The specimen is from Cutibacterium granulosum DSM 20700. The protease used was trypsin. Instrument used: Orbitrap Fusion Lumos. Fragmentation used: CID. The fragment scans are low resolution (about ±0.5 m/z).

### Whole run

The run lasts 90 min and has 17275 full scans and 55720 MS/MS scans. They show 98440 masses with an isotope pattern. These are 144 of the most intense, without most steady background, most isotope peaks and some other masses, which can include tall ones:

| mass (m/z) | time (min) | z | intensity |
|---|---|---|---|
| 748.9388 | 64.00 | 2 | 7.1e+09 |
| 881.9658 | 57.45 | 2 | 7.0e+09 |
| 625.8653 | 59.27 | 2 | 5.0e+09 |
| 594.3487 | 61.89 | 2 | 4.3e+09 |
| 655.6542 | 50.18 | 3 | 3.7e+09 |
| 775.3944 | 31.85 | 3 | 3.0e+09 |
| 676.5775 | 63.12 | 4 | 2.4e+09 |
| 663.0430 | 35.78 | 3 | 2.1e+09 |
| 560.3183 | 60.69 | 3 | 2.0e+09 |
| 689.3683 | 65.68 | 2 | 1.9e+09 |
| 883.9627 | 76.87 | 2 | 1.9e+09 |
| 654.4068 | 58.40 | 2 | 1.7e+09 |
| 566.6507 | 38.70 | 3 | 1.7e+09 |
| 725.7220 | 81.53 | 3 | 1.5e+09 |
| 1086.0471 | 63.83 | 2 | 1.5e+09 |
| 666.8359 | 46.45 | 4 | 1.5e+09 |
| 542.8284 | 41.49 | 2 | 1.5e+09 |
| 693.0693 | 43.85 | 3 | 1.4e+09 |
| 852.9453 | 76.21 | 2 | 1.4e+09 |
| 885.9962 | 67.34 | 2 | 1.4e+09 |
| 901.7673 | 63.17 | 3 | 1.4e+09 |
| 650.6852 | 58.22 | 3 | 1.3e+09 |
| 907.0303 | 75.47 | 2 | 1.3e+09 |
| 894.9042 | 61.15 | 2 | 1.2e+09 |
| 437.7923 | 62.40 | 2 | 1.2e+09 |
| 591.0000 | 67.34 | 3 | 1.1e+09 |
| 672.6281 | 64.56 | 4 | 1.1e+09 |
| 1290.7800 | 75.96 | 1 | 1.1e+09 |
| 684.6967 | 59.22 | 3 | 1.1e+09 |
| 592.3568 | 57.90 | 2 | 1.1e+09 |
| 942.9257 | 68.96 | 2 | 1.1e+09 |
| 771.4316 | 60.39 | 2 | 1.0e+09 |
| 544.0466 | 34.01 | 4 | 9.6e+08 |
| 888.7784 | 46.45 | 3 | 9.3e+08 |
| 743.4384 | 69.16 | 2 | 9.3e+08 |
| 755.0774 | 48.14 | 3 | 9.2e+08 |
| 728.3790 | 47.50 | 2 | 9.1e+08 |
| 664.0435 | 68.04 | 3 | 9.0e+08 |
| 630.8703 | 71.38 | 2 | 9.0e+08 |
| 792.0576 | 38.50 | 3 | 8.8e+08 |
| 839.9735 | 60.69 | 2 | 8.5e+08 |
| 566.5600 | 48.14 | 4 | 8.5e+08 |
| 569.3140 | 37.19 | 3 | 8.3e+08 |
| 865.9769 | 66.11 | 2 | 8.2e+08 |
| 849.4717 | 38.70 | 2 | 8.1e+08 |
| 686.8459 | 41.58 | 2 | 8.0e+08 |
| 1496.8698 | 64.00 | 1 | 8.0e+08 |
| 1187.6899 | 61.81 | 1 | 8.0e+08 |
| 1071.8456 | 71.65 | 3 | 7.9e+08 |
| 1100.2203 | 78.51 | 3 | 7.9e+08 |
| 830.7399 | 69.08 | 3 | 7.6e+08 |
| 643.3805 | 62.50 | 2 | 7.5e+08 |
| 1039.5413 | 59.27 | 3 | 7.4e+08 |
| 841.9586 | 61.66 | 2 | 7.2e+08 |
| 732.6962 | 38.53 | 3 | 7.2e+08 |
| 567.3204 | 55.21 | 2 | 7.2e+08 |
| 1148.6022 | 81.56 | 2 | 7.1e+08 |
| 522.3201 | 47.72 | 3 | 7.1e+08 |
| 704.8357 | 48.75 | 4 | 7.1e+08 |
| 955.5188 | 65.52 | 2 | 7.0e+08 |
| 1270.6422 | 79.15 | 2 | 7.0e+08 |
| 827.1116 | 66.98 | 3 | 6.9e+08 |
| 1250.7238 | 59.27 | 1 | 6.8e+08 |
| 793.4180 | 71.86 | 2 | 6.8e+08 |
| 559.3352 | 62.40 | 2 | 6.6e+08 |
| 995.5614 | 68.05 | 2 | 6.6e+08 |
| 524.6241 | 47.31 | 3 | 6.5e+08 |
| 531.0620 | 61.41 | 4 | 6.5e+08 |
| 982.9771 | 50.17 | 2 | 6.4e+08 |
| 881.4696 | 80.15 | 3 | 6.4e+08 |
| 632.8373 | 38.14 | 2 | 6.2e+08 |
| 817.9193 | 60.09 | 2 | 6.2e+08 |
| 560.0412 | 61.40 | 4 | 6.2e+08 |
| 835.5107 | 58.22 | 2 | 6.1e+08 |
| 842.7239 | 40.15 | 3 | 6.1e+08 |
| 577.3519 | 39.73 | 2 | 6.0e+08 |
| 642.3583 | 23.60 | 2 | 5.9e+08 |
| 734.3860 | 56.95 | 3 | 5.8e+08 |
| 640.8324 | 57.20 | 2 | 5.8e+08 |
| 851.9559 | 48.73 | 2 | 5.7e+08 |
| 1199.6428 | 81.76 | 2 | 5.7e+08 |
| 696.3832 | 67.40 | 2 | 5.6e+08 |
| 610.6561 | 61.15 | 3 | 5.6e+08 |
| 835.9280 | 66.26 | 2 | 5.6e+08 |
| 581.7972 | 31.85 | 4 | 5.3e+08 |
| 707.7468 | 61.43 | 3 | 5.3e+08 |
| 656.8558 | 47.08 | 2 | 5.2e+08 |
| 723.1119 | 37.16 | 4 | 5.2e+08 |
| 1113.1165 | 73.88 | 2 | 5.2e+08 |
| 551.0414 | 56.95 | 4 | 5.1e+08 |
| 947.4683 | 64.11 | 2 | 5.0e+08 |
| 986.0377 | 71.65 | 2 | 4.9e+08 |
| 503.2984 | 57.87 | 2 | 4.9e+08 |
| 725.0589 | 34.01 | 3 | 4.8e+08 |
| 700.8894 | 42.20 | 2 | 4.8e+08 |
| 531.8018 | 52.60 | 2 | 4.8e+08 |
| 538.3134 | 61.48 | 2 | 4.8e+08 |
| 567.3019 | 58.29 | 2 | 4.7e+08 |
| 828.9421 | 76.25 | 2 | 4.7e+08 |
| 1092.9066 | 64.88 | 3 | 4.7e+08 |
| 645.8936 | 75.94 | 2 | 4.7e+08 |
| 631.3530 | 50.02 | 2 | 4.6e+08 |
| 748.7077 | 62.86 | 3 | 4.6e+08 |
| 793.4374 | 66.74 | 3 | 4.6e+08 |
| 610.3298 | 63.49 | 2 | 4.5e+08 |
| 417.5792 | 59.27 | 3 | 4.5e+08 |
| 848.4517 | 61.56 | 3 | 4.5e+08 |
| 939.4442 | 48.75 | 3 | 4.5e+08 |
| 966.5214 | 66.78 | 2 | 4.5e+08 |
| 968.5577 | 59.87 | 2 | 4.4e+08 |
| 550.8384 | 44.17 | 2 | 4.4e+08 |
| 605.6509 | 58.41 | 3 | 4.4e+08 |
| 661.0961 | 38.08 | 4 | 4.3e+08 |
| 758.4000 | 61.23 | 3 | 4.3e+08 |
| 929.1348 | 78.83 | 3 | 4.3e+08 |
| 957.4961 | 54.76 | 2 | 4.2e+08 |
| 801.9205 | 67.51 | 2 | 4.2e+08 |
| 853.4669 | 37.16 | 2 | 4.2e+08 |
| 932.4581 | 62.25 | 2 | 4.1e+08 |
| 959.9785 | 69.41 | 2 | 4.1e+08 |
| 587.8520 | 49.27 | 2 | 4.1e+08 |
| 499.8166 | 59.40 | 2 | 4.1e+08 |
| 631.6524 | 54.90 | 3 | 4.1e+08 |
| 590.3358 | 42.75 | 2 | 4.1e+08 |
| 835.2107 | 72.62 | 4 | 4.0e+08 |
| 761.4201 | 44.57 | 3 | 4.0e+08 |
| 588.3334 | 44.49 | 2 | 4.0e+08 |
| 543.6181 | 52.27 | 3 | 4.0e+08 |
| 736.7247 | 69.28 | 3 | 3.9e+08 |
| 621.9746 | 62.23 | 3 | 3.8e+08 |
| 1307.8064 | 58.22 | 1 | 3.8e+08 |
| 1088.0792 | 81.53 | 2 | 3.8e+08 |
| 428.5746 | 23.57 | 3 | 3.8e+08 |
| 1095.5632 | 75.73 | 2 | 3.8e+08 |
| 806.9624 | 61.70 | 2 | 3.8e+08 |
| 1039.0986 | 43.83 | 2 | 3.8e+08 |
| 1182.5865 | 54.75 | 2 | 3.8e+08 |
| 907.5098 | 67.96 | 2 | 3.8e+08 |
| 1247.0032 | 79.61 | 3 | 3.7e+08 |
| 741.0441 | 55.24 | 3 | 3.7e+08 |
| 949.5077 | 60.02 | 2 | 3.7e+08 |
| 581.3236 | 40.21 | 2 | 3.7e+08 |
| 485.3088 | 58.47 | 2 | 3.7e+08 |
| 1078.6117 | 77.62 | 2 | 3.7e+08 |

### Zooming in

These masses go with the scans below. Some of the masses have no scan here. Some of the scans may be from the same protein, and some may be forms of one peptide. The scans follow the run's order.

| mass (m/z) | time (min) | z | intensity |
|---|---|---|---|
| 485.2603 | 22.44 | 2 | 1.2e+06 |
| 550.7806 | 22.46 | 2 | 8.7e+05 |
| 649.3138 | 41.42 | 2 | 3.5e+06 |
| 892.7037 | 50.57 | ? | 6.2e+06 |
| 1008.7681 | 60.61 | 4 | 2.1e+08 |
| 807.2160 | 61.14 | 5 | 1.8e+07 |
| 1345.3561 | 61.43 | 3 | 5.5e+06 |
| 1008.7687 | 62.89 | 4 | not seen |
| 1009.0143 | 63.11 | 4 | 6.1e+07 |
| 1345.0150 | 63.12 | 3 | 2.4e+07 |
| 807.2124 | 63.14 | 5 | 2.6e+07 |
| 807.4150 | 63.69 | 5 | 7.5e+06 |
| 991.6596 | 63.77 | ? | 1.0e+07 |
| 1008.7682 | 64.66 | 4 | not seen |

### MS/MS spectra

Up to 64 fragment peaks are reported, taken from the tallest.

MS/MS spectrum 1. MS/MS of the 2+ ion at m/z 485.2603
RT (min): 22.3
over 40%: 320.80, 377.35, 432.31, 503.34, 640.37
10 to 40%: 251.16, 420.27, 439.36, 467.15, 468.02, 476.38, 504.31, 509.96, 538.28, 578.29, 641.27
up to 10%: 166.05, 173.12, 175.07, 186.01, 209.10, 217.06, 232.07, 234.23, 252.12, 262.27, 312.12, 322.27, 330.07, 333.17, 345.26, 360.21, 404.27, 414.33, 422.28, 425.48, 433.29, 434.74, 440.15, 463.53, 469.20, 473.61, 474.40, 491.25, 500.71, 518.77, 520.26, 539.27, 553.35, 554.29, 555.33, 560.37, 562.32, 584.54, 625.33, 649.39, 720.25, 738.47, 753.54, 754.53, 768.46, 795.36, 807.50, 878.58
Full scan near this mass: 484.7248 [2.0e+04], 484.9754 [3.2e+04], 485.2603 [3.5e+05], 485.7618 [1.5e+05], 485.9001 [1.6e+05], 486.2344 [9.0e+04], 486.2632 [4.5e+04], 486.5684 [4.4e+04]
Best candidate: TDIHASIGR (secure, 99%)
Fragment ions:
175.07  y1
217.06  b2
232.07  y2
312.12  b3-H2O
320.80  y6^2+
345.26  y3
377.35  y7^2+
414.33  y4-H2O
432.31  y4
433.29  y4 iso1
434.74  y8^2+
467.15  b4
468.02  b4 iso1
476.38  prec-H2O^2+
503.34  y5
504.31  y5 iso1
520.26  b5-H2O
538.28  b5
539.27  b5 iso1
625.33  b6
640.37  y6
641.27  y6 iso1
738.47  b7
753.54  y7
754.53  y7 iso1
795.36  b8

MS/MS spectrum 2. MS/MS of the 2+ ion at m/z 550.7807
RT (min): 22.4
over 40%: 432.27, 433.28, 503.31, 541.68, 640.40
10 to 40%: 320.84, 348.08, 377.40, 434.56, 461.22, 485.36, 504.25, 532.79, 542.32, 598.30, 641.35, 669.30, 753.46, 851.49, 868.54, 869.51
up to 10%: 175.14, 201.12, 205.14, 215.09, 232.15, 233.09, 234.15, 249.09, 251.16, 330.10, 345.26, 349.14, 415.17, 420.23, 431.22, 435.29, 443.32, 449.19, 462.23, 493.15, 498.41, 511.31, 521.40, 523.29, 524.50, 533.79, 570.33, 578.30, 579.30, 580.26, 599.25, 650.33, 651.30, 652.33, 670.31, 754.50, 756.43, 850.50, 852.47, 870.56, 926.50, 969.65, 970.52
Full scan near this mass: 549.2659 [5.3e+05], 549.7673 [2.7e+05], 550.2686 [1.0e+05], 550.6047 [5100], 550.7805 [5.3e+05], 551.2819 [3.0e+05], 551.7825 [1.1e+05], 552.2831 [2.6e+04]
Compared with scan 1, this peptide measures about 131.04 Da heavier. The two peak together, so the shorter may have broken off the longer in the ion source. Shared peaks include scan 1's y2, y3, y4, y5, y6, y6^2+, y7 and y7^2+. Shifted by that mass: that scan's b2 to 348.08 (b3 here), b4 to 598.30 (b5 here), b5 to 669.30 (b6 here), b6 to 756.43 (b7 here), b8 to 926.50 (b9 here).
Best candidate: MTDIHASIGR (secure, 99%)
Fragment ions:
175.14  y1
205.14  a2
232.15  y2
233.09  b2
320.84  y6^2+
330.10  b3-H2O
345.26  y3
348.08  b3
377.40  y7^2+
415.17  y4-NH3
432.27  y4
443.32  b4-H2O
461.22  b4
462.23  b4 iso1
485.36  y9^2+ or y5-H2O
503.31  y5
504.25  y5 iso1
541.68  prec-H2O^2+
570.33  a5
580.26  b5-H2O
598.30  b5
599.25  b5 iso1
640.40  y6
641.35  y6 iso1
651.30  b6-H2O
669.30  b6
670.31  b6 iso1
753.46  y7
754.50  y7 iso1
756.43  b7
850.50  y8-H2O
851.49  y8-NH3 or b8-H2O
868.54  y8
926.50  b9
969.65  y9

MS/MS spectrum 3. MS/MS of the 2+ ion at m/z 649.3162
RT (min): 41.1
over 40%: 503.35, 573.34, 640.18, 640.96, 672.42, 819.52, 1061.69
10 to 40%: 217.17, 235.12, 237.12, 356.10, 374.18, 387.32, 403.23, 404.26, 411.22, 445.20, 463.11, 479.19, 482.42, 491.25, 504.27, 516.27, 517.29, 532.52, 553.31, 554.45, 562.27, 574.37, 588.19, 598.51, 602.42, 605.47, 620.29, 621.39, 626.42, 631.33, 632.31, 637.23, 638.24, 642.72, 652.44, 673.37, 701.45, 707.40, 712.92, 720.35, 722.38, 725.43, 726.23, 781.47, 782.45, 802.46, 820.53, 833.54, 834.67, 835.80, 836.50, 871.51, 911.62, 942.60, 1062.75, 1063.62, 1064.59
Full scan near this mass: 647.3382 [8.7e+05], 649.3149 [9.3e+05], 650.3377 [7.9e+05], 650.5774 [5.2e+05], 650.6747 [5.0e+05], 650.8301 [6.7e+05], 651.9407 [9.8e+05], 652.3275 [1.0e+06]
Best candidate: YAN(+0.98)EFVGLNNR (secure, 98%)
Fragment ions:
217.17  b2-H2O
235.12  b2
403.23  y3
479.19  b4
516.27  y4
517.29  y4 iso1
532.52  y9^2+
573.34  y5
574.37  y5 iso1
626.42  b5
640.18  prec-H2O^2+
672.42  y6
673.37  y6 iso1
707.40  b6-H2O
725.43  b6
802.46  y7-NH3
819.52  y7
820.53  y7 iso1
1063.62  y9
1064.59  y9 iso1

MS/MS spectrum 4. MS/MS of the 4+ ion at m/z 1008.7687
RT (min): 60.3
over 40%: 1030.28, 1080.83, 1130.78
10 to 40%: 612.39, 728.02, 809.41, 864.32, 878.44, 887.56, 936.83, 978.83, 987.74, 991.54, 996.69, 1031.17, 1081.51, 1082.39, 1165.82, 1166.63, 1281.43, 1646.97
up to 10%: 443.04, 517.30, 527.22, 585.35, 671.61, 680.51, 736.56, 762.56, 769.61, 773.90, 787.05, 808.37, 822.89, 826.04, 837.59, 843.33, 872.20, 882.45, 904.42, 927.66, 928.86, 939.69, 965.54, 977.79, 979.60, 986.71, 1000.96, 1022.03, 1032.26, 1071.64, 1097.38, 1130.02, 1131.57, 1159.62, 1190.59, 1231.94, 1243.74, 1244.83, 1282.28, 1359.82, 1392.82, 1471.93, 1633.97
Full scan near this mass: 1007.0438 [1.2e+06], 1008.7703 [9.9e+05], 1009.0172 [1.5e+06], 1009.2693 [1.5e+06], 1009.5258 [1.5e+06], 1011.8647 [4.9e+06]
Best candidate: IRQDNAAFLSQNITEAVTPTVPEGYVHVYHQYTIR at M+1 (uncertain, 50%); alternatively IRQDNAAFLSQN(+0.98)ITEAVTPTVPEGYVHVYHQYTIR (outside chance, 15%); alternatively IRQDNAAFLSQ(+0.98)NITEAVTPTVPEGYVHVYHQYTIR (outside chance, 5%)
Fragment ions, assuming the first:
680.51  y5
736.56  b13^2+
769.61  b7
787.05  b14^2+
927.66  b17-H2O^2+
936.83  b17^2+
1030.28  y17^2+
1071.64  y18-H2O^2+
1080.83  y18^2+
1165.82  y20^2+
1471.93  b13

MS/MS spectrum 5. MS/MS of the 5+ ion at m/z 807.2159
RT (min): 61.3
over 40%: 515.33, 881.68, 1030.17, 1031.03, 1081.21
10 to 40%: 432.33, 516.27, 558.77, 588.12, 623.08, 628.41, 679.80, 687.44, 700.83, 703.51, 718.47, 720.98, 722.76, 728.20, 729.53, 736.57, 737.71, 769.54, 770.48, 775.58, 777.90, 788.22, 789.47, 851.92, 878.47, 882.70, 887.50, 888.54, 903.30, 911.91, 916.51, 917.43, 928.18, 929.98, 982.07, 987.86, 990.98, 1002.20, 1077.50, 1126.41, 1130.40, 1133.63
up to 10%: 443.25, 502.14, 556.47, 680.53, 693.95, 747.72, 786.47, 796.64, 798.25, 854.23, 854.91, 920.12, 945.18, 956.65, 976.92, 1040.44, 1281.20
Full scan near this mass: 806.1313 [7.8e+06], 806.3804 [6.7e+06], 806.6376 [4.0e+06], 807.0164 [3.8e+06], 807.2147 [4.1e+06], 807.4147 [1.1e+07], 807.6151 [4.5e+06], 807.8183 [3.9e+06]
Best candidate: IRQDNAAFLSQNITEAVTPTVPEGYVHVYHQYTIR at M+1 (uncertain, 45%); alternatively IRQDNAAFLSQNITEAVTPTVPEGYVHVYHQ(+0.98)YTIR (outside chance, 20%)
Fragment ions, assuming the first:
515.33  b9^2+
558.77  b10^2+
623.08  b11^2+
679.80  b12^2+
687.44  y17^3+
736.57  b13^2+
769.54  b7
770.48  b7 iso1
881.68  y14^2+
916.51  b8
917.43  b8 iso1
1030.17  y17^2+
1130.40  y19^2+

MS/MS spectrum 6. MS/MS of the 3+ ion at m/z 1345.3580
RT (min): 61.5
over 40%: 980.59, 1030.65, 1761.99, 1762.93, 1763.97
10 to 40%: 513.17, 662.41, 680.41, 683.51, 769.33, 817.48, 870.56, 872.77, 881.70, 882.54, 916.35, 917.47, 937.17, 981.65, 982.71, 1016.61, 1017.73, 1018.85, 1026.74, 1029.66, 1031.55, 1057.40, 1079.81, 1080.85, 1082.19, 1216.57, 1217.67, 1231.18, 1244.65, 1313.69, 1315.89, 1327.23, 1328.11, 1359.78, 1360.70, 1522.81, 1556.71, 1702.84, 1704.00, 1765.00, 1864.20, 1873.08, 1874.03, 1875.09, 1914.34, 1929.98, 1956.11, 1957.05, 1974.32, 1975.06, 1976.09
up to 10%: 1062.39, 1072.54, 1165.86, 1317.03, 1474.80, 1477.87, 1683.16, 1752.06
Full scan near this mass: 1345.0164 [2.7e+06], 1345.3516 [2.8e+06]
Best candidate: IRQDNAAFLSQNITEAVTPTVPEGYVHVYHQYTIR at M+3 (uncertain, 60%); alternatively IRQDNAAFLSQN(+0.98)ITEAVTPTVPEGYVHVYHQYTIR at M+2 (outside chance, 20%); alternatively IRQDN(+0.98)AAFLSQNITEAVTPTVPEGYVHVYHQYTIR at M+2 (outside chance, 10%)
Fragment ions, assuming the first:
662.41  y5-H2O
680.41  y5
769.33  b7
817.48  y6
881.70  y14^2+
980.59  y7
981.65  y7 iso1
1026.74  b19-H2O^2+
1029.66  b9
1079.81  y8
1165.86  y20^2+
1216.57  y9
1217.67  y9 iso1
1244.65  b11
1315.89  y10
1317.03  y10 iso1
1702.84  y30^2+
1761.99  y14
1762.93  y14 iso1
1956.11  b18-NH3
1957.05  b18-NH3 iso1

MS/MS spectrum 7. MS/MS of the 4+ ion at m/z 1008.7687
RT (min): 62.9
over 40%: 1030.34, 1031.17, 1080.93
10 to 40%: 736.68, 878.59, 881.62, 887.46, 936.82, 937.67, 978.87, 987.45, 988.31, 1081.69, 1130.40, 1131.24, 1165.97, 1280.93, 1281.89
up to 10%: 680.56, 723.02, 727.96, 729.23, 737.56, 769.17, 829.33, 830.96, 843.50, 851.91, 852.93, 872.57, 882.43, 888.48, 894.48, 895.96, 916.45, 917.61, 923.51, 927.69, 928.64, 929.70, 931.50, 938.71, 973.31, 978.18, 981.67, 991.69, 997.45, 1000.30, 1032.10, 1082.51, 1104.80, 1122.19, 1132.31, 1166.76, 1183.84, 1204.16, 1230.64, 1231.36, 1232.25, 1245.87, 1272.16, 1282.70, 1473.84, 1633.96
Best candidate: IRQDNAAFLSQ(+0.98)NITEAVTPTVPEGYVHVYHQYTIR (outside chance, 30%); alternatively IRQDNAAFLSQN(+0.98)ITEAVTPTVPEGYVHVYHQYTIR (outside chance, 25%); alternatively IRQDNAAFLSQNITEAVTPTVPEGYVHVYHQYTIR at M+1 (outside chance, 15%); alternatively IRQDN(+0.98)AAFLSQNITEAVTPTVPEGYVHVYHQYTIR (outside chance, 5%)
Fragment ions, assuming the first:
680.56  y5 or b12^2+
736.68  b13^2+
851.91  b15^2+
881.62  y14^2+
887.46  b16^2+
916.45  b8
936.82  b17^2+
978.87  b18-H2O^2+ or b18-NH3^2+
981.67  y16^2+
987.45  b18^2+
1030.34  y17^2+
1080.93  y18^2+
1130.40  y19^2+
1165.97  y20^2+
1280.93  y22^2+

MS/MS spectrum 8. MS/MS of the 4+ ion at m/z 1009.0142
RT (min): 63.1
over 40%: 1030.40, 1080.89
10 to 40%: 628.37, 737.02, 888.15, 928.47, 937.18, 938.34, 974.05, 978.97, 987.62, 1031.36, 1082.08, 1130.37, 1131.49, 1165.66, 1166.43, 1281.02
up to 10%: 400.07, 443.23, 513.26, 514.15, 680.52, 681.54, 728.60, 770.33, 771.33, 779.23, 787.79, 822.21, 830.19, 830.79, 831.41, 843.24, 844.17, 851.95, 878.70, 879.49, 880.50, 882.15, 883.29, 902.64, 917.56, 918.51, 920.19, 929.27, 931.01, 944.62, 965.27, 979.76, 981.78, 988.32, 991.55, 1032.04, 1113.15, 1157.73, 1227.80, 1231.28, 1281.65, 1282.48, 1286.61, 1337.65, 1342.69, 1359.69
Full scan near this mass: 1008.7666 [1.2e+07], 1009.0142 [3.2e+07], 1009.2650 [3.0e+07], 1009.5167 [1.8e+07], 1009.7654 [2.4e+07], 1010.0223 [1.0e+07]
Best candidate: IRQDN(+0.98)AAFLSQNITEAVTPTVPEGYVHVYHQYTIR at M+1 (probable, 85%)
Fragment ions:
513.26  b4
628.37  b5
737.02  b13^2+
770.33  b7
917.56  b8
937.18  b17^2+
978.97  b18-H2O^2+ or b18-NH3^2+
981.78  y16^2+
987.62  b18^2+
1030.40  y17^2+ or b9
1080.89  y18^2+
1130.37  y19^2+
1165.66  y20^2+
1342.69  b12-NH3
1359.69  b12

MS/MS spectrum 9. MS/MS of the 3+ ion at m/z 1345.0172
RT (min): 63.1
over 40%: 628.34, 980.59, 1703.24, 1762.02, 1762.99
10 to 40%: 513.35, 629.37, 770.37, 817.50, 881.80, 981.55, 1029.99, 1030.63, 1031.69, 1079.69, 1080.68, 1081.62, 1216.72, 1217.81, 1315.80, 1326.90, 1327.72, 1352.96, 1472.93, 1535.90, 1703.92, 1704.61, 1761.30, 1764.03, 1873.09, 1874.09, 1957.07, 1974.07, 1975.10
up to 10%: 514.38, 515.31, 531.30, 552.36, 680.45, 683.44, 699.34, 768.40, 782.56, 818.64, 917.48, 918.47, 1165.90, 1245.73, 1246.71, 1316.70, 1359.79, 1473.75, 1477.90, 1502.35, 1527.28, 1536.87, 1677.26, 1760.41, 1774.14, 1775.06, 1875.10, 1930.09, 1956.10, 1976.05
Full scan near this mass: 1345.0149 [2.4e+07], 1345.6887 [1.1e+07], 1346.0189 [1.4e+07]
Best candidate: IRQDN(+0.98)AAFLSQN(+0.98)ITEAVTPTVPEGYVHVYHQYTIR (uncertain, 40%); alternatively IRQDN(+0.98)AAFLSQ(+0.98)NITEAVTPTVPEGYVHVYHQYTIR (outside chance, 30%); alternatively IRQ(+0.98)DNAAFLSQN(+0.98)ITEAVTPTVPEGYVHVYHQYTIR (outside chance, 15%); alternatively IRQ(+0.98)DNAAFLSQ(+0.98)NITEAVTPTVPEGYVHVYHQYTIR (outside chance, 10%)
Fragment ions, assuming the first:
513.35  b4
514.38  b4 iso1
552.36  y4
628.34  b5
629.37  b5 iso1
680.45  y5
699.34  b6
768.40  y12^2+
770.37  b7
817.50  y6
818.64  y6 iso1
881.80  y14^2+
917.48  b8
980.59  y7
981.55  y7 iso1
1029.99  y17^2+
1030.63  b9
1031.69  b9 iso1
1079.69  y8
1165.90  y20^2+
1216.72  y9
1217.81  y9 iso1
1245.73  b11
1246.71  b11 iso1
1315.80  y10
1316.70  y10 iso1
1359.79  b25^2+
1477.90  b27^2+
1502.35  y26^2+
1527.28  b28^2+
1535.90  y12
1536.87  y12 iso1
1703.24  y30^2+
1703.92  b15
1761.30  y31^2+
1762.02  y14
1762.99  y14 iso1
1930.09  b34^2+
1957.07  b18-H2O
1975.10  b18
1976.05  b18 iso1

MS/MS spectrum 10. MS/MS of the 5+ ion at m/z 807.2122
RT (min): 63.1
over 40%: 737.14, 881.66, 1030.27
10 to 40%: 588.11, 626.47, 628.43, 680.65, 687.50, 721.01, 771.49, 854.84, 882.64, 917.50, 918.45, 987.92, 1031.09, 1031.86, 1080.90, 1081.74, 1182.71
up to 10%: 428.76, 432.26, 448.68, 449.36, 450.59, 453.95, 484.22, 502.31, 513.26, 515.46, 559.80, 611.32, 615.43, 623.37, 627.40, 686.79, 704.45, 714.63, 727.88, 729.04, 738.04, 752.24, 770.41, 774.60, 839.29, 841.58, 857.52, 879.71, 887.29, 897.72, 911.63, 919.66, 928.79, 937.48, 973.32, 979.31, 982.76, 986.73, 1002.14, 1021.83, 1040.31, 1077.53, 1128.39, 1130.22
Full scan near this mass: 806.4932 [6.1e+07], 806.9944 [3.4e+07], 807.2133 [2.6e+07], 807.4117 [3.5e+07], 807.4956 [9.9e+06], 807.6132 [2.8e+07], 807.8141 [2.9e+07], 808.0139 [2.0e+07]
Best candidate: IRQDN(+0.98)AAFLSQNITEAVTPTVPEGYVHVYHQYTIR (uncertain, 55%); alternatively IRQ(+0.98)DNAAFLSQNITEAVTPTVPEGYVHVYHQYTIR (outside chance, 15%); alternatively IRQDNAAFLSQ(+0.98)NITEAVTPTVPEGYVHVYHQYTIR (outside chance, 5%)
Fragment ions, assuming the first:
513.26  b4
611.32  b5-NH3
623.37  b11^2+
628.43  b5
680.65  b12^2+ or y5
721.01  y18^3+
737.14  b13^2+
770.41  b7
881.66  y14^2+
917.50  b8
918.45  b8 iso1
987.92  b18^2+
1030.27  y17^2+
1080.90  y18^2+
1130.22  y19^2+

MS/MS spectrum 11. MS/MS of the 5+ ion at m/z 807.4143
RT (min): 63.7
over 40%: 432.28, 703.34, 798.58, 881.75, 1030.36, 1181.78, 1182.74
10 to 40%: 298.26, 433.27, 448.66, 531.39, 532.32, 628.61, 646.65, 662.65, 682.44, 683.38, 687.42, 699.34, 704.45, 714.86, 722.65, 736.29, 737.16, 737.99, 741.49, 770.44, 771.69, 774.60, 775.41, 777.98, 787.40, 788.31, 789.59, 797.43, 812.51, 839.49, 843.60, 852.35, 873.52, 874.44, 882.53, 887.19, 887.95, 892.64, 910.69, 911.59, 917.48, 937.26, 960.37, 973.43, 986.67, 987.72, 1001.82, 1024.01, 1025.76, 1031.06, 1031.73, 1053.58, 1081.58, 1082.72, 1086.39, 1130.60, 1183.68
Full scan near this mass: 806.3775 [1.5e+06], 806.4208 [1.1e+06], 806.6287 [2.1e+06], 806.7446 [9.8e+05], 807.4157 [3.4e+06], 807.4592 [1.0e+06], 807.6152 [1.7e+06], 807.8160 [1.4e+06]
Best candidate: IRQ(+0.98)DNAAFLSQNITEAVTPTVPEGYVHVYHQYTIR at M+1 (uncertain, 60%)
Fragment ions:
699.34  b6
737.16  b13^2+
770.44  b7
787.40  b14^2+
881.75  y14^2+
917.48  b8
937.26  b17^2+
987.72  b18^2+
1030.36  y17^2+ or b9

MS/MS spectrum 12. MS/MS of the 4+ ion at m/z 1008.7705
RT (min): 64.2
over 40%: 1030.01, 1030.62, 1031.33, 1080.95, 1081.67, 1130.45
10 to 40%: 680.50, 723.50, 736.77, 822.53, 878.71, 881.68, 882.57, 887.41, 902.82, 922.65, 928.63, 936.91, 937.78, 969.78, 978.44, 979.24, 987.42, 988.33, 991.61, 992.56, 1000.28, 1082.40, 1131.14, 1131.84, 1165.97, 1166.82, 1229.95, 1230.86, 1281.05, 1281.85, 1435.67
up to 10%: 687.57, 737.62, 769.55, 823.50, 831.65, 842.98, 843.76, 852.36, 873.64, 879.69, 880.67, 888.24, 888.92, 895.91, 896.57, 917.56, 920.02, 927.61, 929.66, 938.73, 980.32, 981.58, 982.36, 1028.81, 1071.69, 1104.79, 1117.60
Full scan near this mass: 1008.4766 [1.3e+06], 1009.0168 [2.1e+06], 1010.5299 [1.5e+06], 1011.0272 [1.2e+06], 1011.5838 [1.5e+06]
Best candidate: IRQDN(+0.98)AAFLSQNITEAVTPTVPEGYVHVYHQYTIR (uncertain, 45%); alternatively IRQ(+0.98)DNAAFLSQNITEAVTPTVPEGYVHVYHQYTIR (outside chance, 30%); alternatively IR(+0.98)QDNAAFLSQNITEAVTPTVPEGYVHVYHQYTIR (outside chance, 5%)
Fragment ions, assuming the first:
680.50  y5 or b12^2+
881.68  y14^2+
887.41  b16^2+
917.56  b8
936.91  b17^2+
981.58  y16^2+
987.42  b18^2+
1030.01  y17^2+
1080.95  y18^2+
1117.60  b10
1130.45  y19^2+
1165.97  y20^2+
1281.05  y22^2+

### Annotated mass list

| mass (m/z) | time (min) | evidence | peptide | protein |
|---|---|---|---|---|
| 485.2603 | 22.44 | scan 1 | TDIHASIGR | Aminotransferase DegT (A0A9X5LTF0) |
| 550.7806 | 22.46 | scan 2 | MTDIHASIGR | Aminotransferase DegT (A0A9X5LTF0) |
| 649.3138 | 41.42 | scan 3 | YAN(+0.98)EFVGLNNR | Aminotransferase DegT (A0A9X5LTF0) |
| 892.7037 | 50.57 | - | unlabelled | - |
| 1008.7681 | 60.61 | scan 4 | IRQDNAAFLSQNITEAVTPTVPEGYVHVYHQYTIR at M+1 (uncertain) | Aminotransferase DegT (A0A9X5LTF0), if the peptide is right |
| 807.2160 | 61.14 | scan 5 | IRQDNAAFLSQNITEAVTPTVPEGYVHVYHQYTIR at M+1 (only a guess) | Aminotransferase DegT (A0A9X5LTF0), if the peptide is right |
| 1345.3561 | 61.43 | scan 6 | IRQDNAAFLSQNITEAVTPTVPEGYVHVYHQYTIR at M+3 (uncertain) | Aminotransferase DegT (A0A9X5LTF0) |
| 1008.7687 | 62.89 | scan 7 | IRQDNAAFLSQ(+0.98)NITEAVTPTVPEGYVHVYHQYTIR (only a guess) | Aminotransferase DegT (A0A9X5LTF0), if the peptide is right |
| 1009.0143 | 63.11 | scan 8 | IRQDN(+0.98)AAFLSQNITEAVTPTVPEGYVHVYHQYTIR at M+1 | Aminotransferase DegT (A0A9X5LTF0) |
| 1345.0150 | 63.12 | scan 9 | IRQDN(+0.98)AAFLSQN(+0.98)ITEAVTPTVPEGYVHVYHQYTIR (site uncertain) | Aminotransferase DegT (A0A9X5LTF0) |
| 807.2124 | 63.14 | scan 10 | IRQDN(+0.98)AAFLSQNITEAVTPTVPEGYVHVYHQYTIR (uncertain) | Aminotransferase DegT (A0A9X5LTF0), if the peptide is right |
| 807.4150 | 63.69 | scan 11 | IRQ(+0.98)DNAAFLSQNITEAVTPTVPEGYVHVYHQYTIR at M+1 (uncertain) | Aminotransferase DegT (A0A9X5LTF0), if the peptide is right |
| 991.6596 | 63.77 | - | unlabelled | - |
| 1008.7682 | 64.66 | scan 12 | IRQDN(+0.98)AAFLSQNITEAVTPTVPEGYVHVYHQYTIR (only a guess) | Aminotransferase DegT (A0A9X5LTF0), if the peptide is right |

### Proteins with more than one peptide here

- Scans 1, 2, 3, 6, 8 and 9: 4 peptides of Aminotransferase DegT (L860_08845, A0A9X5LTF0). These scans cover residues 218-238 and 250-284 of its 370 residues. Scans 4, 5, 7, 10, 11 and 12 may belong here too.